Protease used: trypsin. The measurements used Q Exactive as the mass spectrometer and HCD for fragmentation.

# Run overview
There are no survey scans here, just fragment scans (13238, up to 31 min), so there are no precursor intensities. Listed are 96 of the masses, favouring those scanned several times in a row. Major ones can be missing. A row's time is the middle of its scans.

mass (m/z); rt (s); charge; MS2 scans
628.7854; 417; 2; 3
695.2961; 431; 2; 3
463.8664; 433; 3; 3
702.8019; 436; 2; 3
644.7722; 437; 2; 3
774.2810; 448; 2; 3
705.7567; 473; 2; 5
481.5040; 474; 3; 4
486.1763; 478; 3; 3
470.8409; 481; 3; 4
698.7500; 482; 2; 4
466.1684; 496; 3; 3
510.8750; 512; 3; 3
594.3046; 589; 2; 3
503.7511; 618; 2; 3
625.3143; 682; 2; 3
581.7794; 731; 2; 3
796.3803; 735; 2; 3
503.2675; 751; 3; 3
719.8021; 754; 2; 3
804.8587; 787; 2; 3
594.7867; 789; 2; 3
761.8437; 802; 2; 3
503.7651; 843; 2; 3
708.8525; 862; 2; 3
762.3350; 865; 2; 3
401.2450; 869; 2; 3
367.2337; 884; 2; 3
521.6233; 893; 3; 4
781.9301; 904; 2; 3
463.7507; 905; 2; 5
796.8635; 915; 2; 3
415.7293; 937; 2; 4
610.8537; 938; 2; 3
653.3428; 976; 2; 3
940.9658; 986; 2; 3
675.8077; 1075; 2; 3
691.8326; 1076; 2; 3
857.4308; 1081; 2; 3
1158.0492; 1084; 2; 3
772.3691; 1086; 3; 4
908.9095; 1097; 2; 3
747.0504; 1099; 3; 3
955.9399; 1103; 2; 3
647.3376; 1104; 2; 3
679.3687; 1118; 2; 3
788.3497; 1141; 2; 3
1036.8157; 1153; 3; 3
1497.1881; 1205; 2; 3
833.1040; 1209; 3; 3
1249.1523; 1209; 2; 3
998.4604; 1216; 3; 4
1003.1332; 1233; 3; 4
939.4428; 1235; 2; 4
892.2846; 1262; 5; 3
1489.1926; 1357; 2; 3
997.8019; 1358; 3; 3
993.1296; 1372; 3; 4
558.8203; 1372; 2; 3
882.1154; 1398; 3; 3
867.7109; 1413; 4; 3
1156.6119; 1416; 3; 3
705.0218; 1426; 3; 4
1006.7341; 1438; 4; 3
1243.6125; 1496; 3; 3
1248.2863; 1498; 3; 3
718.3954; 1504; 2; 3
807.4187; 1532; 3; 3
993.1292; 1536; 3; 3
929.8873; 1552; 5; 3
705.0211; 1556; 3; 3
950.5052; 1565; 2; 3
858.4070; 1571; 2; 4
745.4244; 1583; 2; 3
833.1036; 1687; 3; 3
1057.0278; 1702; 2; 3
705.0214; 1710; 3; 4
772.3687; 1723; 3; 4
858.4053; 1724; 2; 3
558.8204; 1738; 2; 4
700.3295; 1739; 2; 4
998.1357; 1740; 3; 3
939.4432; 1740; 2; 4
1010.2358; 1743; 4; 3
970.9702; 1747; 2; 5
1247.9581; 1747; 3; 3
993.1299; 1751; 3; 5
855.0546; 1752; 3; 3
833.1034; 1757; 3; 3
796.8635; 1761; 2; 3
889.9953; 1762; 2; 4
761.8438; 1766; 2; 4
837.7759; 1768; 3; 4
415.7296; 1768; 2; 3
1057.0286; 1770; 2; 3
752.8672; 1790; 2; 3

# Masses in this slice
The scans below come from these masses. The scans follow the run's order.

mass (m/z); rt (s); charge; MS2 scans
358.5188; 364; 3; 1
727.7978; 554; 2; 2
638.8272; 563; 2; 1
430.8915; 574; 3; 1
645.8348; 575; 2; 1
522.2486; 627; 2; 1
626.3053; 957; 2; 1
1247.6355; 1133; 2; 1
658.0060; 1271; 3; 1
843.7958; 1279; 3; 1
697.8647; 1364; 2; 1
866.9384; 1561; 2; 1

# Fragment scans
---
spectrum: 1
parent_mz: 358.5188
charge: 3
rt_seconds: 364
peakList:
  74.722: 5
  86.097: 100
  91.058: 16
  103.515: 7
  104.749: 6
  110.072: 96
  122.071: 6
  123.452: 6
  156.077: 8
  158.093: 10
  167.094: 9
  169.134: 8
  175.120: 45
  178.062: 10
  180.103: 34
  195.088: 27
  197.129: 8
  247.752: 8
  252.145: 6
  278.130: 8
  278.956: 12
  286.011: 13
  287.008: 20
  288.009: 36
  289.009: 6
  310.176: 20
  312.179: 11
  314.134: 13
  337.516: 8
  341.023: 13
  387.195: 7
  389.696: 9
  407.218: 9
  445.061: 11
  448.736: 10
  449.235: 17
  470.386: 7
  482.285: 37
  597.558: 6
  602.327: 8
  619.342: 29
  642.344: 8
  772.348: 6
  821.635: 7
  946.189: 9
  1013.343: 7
Ranking:
#1 LM[Oxidation]GHHGLHR [99%]
Fragment ions:
* 86.097 = imm L/I
* 110.072 = imm H
* 158.093 = y1-NH3
* 167.094 = internal-GH-CO
* 175.120 = y1
* 195.088 = internal-GH
* 197.129 = b2-CH4SO
* 310.176 = y5^2
* 312.179 = y2
* 407.218 = y7^2
* 482.285 = y4
* 619.342 = y5

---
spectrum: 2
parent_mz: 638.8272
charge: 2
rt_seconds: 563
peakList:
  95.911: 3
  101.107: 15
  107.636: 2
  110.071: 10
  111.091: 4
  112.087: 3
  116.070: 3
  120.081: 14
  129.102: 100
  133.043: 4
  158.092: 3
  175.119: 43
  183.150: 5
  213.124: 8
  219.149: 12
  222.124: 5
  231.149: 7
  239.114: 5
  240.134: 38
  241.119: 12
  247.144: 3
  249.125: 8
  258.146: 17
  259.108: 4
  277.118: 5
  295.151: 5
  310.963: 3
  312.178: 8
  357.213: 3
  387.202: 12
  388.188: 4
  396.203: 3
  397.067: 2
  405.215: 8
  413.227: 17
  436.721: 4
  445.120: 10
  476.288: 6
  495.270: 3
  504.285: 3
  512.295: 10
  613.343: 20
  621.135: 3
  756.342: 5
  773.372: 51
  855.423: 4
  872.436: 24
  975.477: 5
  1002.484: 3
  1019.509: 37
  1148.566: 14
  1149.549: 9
Ranking:
#1 KEFVC[Carbamidomethyl]TVTHR [99%]
Fragment ions:
* 101.107 = a1
* 110.071 = imm H
* 112.087 = imm R-NH3
* 120.081 = imm F
* 133.043 = imm C(cam)
* 158.092 = y1-NH3
* 175.119 = y1
* 219.149 = internal-FV-CO
* 239.114 = internal-TH
* 240.134 = b2-H2O
* 241.119 = b2-NH3
* 247.144 = internal-FV
* 249.125 = internal-EF-CO
* 258.146 = b2
* 259.108 = internal-EF-H2O
* 277.118 = internal-EF
* 295.151 = y2-NH3
* 312.178 = y2
* 387.202 = b3-H2O
* 388.188 = b3-NH3
* 396.203 = y3-NH3
* 405.215 = b3
* 413.227 = y3
* 436.721 = y7^2
* 476.288 = a4
* 495.270 = y4-NH3
* 504.285 = b4
* 512.295 = y4
* 613.343 = y5
* 756.342 = y6-NH3
* 773.372 = y6
* 855.423 = y7-NH3
* 872.436 = y7
* 1002.484 = y8-NH3
* 1019.509 = y8
* 1148.566 = y9

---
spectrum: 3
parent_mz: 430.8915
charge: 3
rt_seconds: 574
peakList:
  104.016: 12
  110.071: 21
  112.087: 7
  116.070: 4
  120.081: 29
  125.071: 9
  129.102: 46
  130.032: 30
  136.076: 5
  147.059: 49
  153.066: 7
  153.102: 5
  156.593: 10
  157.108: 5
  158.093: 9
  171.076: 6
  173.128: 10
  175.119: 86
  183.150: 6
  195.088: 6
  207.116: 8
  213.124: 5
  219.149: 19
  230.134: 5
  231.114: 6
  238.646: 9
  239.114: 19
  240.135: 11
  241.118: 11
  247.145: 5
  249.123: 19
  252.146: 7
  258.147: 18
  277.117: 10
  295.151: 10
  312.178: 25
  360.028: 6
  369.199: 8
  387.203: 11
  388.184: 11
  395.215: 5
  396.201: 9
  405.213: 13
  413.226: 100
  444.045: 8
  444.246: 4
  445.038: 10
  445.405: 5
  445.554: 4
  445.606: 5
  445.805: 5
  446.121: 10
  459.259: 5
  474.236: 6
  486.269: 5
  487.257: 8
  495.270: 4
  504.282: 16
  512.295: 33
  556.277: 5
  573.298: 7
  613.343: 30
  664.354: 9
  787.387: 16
Compared with scan 2, the neutral mass is about 14.01 Da heavier. Recurring here: that scan's b2, b3, b4, y1, y2, y3, y4 and y5. Moved by the same mass: that scan's y6 to 787.387.
Ranking:
#1 KEFVC[Propionamide]TVTHR [90%]
Fragment ions:
* 110.071 = imm H
* 112.087 = imm R-NH3
* 120.081 = imm F
* 156.593 = y2^2
* 157.108 = y1-H2O
* 158.093 = y1-NH3
* 175.119 = y1
* 207.116 = y3^2
* 219.149 = internal-FV-CO
* 239.114 = internal-TH
* 240.135 = b2-H2O
* 241.118 = b2-NH3
* 247.145 = internal-FV
* 249.123 = internal-EF-CO
* 258.147 = b2
* 277.117 = internal-EF
* 295.151 = y2-NH3
* 312.178 = y2
* 387.203 = b3-H2O
* 388.184 = b3-NH3
* 395.215 = y3-H2O
* 396.201 = y3-NH3
* 405.213 = b3
* 413.226 = y3
* 474.236 = internal-VC[Propionamide]TV
* 486.269 = b4-H2O
* 487.257 = b4-NH3
* 495.270 = y4-NH3
* 504.282 = b4
* 512.295 = y4
* 613.343 = y5
* 787.387 = y6

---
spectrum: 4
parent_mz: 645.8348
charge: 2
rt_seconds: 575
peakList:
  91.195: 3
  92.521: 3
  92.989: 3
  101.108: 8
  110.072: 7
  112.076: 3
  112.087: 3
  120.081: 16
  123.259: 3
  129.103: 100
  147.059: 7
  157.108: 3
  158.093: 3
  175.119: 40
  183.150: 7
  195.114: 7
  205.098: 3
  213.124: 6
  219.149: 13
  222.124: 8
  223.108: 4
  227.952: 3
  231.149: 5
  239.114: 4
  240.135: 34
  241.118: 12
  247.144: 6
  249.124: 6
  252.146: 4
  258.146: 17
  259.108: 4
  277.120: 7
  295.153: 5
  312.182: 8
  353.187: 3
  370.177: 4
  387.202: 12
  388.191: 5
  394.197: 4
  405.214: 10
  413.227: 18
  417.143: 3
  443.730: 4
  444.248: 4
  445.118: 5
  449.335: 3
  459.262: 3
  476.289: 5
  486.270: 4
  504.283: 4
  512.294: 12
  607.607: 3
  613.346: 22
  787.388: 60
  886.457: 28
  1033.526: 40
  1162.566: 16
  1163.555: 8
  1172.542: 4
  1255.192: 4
Same neutral mass as scan 3, at another charge and at about the same time. Recurring here: that scan's b3, b4, y1, y2, y3, y4, y5 and y6.
Ranking:
#1 KEFVC[Propionamide]TVTHR [90%]
Fragment ions:
* 101.108 = a1
* 110.072 = imm H
* 112.087 = imm R-NH3
* 120.081 = imm F
* 157.108 = y1-H2O
* 158.093 = y1-NH3
* 175.119 = y1
* 219.149 = internal-FV-CO
* 239.114 = internal-TH
* 240.135 = b2-H2O
* 241.118 = b2-NH3
* 247.144 = internal-FV
* 249.124 = internal-EF-CO
* 258.146 = b2
* 259.108 = internal-EF-H2O
* 277.120 = internal-EF
* 295.153 = y2-NH3
* 312.182 = y2
* 387.202 = b3-H2O
* 388.191 = b3-NH3
* 394.197 = y6^2
* 405.214 = b3
* 413.227 = y3
* 443.730 = y7^2
* 476.289 = a4
* 486.270 = b4-H2O
* 504.283 = b4
* 512.294 = y4
* 613.346 = y5
* 787.388 = y6
* 886.457 = y7
* 1033.526 = y8
* 1162.566 = y9

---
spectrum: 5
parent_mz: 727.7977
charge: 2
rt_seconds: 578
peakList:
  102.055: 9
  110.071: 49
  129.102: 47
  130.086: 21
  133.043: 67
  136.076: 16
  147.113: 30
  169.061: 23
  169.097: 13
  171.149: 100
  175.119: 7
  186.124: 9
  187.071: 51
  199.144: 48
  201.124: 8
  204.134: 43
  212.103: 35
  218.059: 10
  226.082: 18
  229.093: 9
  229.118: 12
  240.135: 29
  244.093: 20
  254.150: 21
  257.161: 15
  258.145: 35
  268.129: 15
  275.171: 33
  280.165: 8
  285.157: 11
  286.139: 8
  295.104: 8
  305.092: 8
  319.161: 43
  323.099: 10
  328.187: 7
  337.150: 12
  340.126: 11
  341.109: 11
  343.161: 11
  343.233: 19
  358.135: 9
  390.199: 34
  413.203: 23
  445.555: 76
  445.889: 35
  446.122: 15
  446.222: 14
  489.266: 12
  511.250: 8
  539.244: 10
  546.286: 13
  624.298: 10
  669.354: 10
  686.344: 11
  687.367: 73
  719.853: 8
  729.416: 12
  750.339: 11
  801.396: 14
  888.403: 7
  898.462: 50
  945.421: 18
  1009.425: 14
Ranking:
#1 EGVC[Carbamidomethyl]GSDGM[Oxidation]NIN[Deamidated]GK [99%]
Fragment ions:
* 102.055 = a1
* 129.102 = y1-H2O
* 130.086 = y1-NH3
* 133.043 = imm C(cam)
* 147.113 = y1
* 169.061 = b2-H2O
* 186.124 = y2-H2O
* 187.071 = b2
* 204.134 = y2
* 258.145 = a3
* 268.129 = b3-H2O
* 286.139 = b3
* 305.092 = internal-C[Carbamidomethyl]GS
* 319.161 = y3
* 343.161 = internal-NIN[Deamidated]
* 546.286 = y5
* 686.344 = y7-CH4SO
* 750.339 = y7
* 888.403 = y9-CH4SO
* 945.421 = y10-CH4SO
* 1009.425 = y10

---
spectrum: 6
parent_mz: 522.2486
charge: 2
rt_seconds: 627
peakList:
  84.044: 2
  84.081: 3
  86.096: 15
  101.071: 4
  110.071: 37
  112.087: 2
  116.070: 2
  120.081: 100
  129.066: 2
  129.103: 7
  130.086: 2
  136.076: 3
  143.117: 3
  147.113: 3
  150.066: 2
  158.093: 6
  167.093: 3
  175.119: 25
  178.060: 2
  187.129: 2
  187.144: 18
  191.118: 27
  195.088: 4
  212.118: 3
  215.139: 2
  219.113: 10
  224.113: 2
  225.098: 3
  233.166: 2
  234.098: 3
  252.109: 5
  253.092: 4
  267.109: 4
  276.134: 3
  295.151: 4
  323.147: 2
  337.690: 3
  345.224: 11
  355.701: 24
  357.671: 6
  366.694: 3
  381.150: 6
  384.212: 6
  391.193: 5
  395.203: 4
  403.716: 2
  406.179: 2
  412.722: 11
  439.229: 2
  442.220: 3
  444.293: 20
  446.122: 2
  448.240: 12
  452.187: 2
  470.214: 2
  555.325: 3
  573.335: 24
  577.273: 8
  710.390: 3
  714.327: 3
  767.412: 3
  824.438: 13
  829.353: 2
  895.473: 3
Ranking:
#1 TLDHWSER [98%]
Fragment ions:
* 84.044 = imm E-H2O
* 86.096 = imm L/I
* 110.071 = imm H
* 112.087 = imm R-NH3
* 158.093 = y1-NH3
* 175.119 = y1
* 187.144 = a2
* 215.139 = b2
* 357.671 = y5^2
* 391.193 = y3
* 406.179 = y6-H2O^2
* 577.273 = y4
* 714.327 = y5
* 829.353 = y6
Further peaks fit a co-eluting peptide: FAGGHEVGIR, 2+, precursor 521.78. Ions: b2 219.113, b3 276.134, y3 345.224, y4 444.293, b5 470.214, y5 573.335, y6 710.390, y7 767.412, y8 824.438, y9 895.473

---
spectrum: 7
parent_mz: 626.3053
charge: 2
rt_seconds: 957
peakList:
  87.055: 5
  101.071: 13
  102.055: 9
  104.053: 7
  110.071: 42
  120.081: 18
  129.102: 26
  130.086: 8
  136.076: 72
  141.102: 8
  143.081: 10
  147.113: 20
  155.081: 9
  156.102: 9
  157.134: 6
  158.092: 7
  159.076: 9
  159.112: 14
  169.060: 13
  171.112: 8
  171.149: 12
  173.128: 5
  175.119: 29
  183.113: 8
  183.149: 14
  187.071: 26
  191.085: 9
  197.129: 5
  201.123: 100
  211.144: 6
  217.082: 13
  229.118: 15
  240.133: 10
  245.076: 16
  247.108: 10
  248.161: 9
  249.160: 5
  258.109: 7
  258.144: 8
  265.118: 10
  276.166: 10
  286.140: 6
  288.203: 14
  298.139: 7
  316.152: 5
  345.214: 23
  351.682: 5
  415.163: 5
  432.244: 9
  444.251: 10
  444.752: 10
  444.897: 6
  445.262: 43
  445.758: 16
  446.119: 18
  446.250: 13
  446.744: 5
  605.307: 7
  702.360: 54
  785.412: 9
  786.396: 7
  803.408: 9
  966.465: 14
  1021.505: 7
Ranking:
#1 EGVYTPGMELR [99%]
Fragment ions:
* 102.055 = a1
* 104.053 = imm M
* 136.076 = imm Y
* 158.092 = y1-NH3
* 159.076 = a2
* 169.060 = b2-H2O
* 175.119 = y1
* 187.071 = b2
* 258.144 = a3
* 286.140 = b3
* 288.203 = y2
* 351.682 = y6^2
* 415.163 = internal-PGME
* 605.307 = y5
* 702.360 = y6
* 803.408 = y7
* 966.465 = y8

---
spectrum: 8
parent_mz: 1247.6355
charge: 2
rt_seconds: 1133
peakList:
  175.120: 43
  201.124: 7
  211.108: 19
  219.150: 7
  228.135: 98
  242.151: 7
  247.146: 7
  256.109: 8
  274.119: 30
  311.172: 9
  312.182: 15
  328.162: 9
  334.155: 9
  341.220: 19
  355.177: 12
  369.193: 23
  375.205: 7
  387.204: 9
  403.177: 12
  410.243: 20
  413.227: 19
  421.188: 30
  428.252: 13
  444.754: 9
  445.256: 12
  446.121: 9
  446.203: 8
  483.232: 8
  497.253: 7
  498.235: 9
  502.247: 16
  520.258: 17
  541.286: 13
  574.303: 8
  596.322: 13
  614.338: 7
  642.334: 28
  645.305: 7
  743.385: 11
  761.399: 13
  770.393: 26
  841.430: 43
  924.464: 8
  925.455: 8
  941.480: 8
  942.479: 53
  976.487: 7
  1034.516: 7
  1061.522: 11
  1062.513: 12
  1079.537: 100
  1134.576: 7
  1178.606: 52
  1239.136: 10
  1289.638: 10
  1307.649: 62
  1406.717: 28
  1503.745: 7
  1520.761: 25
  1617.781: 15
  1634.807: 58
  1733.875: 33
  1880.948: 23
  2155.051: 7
Ranking:
#1 VQISWFVNNVEVHTAQTQTHR [99%]
Fragment ions:
* 175.120 = y1
* 201.124 = internal-IS
* 211.108 = b2-NH3
* 219.150 = internal-FV-CO
* 228.135 = b2
* 242.151 = internal-QI
* 247.146 = internal-FV
* 256.109 = internal-SW-H2O
* 274.119 = internal-SW
* 312.182 = y2
* 328.162 = internal-VNN
* 334.155 = internal-WF
* 341.220 = b3
* 369.193 = internal-ISW-H2O
* 387.204 = internal-ISW
* 403.177 = internal-SWF-H2O
* 410.243 = b4-H2O
* 413.227 = y3
* 421.188 = internal-SWF
* 428.252 = b4
* 520.258 = internal-SWFV
* 541.286 = y4
* 596.322 = b5-H2O
* 614.338 = b5
* 642.334 = y5
* 743.385 = b6-H2O
* 761.399 = b6
* 770.393 = y6
* 841.430 = y7
* 924.464 = y8-H2O
* 925.455 = y8-NH3
* 942.479 = y8
* 1061.522 = y9-H2O
* 1062.513 = y9-NH3
* 1079.537 = y9
* 1178.606 = y10
* 1289.638 = y11-H2O
* 1307.649 = y11
* 1406.717 = y12
* 1503.745 = y13-NH3
* 1520.761 = y13
* 1617.781 = y14-NH3
* 1634.807 = y14
* 1733.875 = y15
* 1880.948 = y16

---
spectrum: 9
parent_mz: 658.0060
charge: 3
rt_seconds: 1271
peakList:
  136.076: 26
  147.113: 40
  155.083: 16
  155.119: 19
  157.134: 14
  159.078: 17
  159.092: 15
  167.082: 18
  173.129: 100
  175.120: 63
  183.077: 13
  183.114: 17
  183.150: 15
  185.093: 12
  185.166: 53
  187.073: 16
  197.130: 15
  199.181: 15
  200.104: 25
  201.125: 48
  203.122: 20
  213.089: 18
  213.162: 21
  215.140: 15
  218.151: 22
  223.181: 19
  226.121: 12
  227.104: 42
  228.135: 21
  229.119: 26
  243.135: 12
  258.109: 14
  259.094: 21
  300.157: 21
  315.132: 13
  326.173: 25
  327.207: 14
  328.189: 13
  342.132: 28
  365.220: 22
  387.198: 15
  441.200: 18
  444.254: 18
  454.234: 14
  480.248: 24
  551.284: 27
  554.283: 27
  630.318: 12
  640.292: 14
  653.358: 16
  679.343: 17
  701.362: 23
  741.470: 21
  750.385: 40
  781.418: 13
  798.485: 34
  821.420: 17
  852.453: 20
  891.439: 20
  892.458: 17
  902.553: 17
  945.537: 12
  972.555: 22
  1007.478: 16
Ranking:
#1 IVDPEVQALDAAAQADFAK [99%]
Fragment ions:
* 147.113 = y1
* 183.114 = y3^2
* 185.166 = a2
* 201.125 = y2-NH3
* 213.162 = b2
* 218.151 = y2
* 258.109 = internal-DAA
* 300.157 = internal-ALD
* 315.132 = internal-QAD
* 326.173 = internal-PEV
* 328.189 = b3
* 342.132 = internal-DPE
* 365.220 = y3
* 441.200 = internal-VDPE
* 454.234 = internal-PEVQ
* 480.248 = y4
* 551.284 = y5
* 554.283 = b5
* 653.358 = b6
* 679.343 = y6
* 701.362 = y14-NH3^2
* 750.385 = y7
* 781.418 = b7
* 821.420 = y8
* 852.453 = b8
* 892.458 = y9
* 1007.478 = y10

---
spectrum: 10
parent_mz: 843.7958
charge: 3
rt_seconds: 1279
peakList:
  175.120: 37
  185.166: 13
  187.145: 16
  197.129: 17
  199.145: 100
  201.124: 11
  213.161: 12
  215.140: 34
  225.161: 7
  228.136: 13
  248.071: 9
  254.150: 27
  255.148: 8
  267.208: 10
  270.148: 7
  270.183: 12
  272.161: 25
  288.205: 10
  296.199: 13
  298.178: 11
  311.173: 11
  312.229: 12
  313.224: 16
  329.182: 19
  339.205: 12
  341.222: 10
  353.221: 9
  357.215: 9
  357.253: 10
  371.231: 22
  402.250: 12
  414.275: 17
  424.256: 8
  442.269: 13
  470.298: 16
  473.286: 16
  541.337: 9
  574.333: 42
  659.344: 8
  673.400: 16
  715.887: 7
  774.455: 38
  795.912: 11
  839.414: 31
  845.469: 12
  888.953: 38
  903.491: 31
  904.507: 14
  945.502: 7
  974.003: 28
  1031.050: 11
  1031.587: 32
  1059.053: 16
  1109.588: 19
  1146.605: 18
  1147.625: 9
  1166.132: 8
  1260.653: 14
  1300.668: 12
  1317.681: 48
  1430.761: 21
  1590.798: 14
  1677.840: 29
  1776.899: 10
Ranking:
#1 VVITGLGIVSC[Carbamidomethyl]LGNDKETVTANLR [99%]
Fragment ions:
* 175.120 = y1
* 185.166 = internal-VI-CO
* 187.145 = internal-IT-CO
* 197.129 = internal-IT-H2O
* 199.145 = b2
* 201.124 = internal-TV
* 213.161 = internal-VI
* 215.140 = internal-IT
* 228.136 = internal-NL
* 248.071 = internal-SC[Carbamidomethyl]
* 254.150 = internal-ITG-H2O
* 270.183 = internal-GIV
* 272.161 = internal-ITG
* 288.205 = y2
* 312.229 = b3
* 329.182 = internal-TGLG
* 341.222 = internal-GLGI
* 357.215 = internal-GIVS
* 371.231 = internal-VITG
* 402.250 = y3
* 470.298 = b5
* 473.286 = y4
* 574.333 = y5
* 659.344 = y12^2
* 673.400 = y6
* 715.887 = y13^2
* 774.455 = y7
* 795.912 = y14^2
* 839.414 = y15^2
* 888.953 = y16^2
* 903.491 = y8
* 945.502 = y17^2
* 974.003 = y18^2
* 1031.587 = y9
* 1059.053 = y20^2
* 1109.588 = y21^2
* 1146.605 = y10
* 1166.132 = y22^2
* 1260.653 = y11
* 1300.668 = y12-NH3
* 1317.681 = y12
* 1430.761 = y13
* 1590.798 = y14
* 1677.840 = y15
* 1776.899 = y16

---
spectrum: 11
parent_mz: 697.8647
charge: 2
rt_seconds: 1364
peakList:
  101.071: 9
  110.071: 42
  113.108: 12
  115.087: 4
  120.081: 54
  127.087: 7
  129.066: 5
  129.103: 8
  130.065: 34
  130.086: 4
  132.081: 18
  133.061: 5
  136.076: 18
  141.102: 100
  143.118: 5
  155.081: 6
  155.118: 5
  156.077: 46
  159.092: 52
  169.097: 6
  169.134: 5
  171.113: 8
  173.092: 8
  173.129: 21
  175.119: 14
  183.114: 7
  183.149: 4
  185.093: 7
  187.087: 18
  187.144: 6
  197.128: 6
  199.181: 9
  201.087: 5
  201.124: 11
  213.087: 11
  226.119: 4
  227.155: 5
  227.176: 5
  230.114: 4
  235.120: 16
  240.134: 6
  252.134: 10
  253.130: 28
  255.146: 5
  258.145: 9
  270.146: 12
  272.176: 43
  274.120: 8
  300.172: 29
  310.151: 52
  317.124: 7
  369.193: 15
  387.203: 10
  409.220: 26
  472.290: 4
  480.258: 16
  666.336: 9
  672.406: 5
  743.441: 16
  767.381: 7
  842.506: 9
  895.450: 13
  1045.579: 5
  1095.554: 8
Ranking:
#1 IWSLGATWAVGPH [99%]
Fragment ions:
* 101.071 = internal-GA-CO
* 110.071 = imm H
* 127.087 = internal-GP-CO
* 129.066 = internal-GA
* 143.118 = internal-LG-CO
* 155.081 = internal-GP
* 156.077 = y1
* 159.092 = imm W
* 171.113 = internal-LG
* 173.092 = internal-AT
* 173.129 = internal-SL-CO
* 183.114 = internal-SL-H2O
* 201.124 = internal-SL
* 230.114 = internal-GAT
* 235.120 = y2-H2O
* 240.134 = internal-SLG-H2O
* 253.130 = y2
* 258.145 = internal-SLG
* 272.176 = a2
* 274.120 = internal-WS
* 300.172 = b2
* 310.151 = y3
* 369.193 = b3-H2O
* 387.203 = b3
* 409.220 = y4
* 480.258 = y5
* 666.336 = y6
* 767.381 = y7
* 895.450 = y9
* 1095.554 = y11

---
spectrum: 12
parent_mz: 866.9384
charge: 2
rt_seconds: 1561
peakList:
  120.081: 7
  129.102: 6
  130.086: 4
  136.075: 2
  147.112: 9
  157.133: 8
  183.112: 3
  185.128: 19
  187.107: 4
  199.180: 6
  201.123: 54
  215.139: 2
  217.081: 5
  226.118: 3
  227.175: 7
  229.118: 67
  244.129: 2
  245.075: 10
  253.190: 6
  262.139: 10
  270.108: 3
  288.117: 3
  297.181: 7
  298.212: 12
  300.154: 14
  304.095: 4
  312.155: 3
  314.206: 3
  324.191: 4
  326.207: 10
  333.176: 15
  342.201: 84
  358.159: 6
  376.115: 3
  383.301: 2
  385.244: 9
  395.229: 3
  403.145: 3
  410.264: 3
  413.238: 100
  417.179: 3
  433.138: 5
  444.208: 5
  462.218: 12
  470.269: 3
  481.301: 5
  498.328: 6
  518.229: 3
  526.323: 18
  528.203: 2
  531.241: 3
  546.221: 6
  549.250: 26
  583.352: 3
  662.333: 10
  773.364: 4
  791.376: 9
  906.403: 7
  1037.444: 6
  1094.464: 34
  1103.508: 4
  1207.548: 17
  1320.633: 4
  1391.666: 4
Ranking: no peptide assigned

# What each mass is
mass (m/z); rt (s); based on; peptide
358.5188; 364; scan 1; LM[Oxidation]GHHGLHR
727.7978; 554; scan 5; EGVC[Carbamidomethyl]GSDGM[Oxidation]NIN[Deamidated]GK
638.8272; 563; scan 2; KEFVC[Carbamidomethyl]TVTHR
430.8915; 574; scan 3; KEFVC[Propionamide]TVTHR
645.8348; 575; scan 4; KEFVC[Propionamide]TVTHR
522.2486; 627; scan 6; TLDHWSER
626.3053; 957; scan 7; EGVYTPGMELR
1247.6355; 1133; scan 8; VQISWFVNNVEVHTAQTQTHR
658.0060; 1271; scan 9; IVDPEVQALDAAAQADFAK
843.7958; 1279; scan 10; VVITGLGIVSC[Carbamidomethyl]LGNDKETVTANLR
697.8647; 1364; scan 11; IWSLGATWAVGPH
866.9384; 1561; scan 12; no label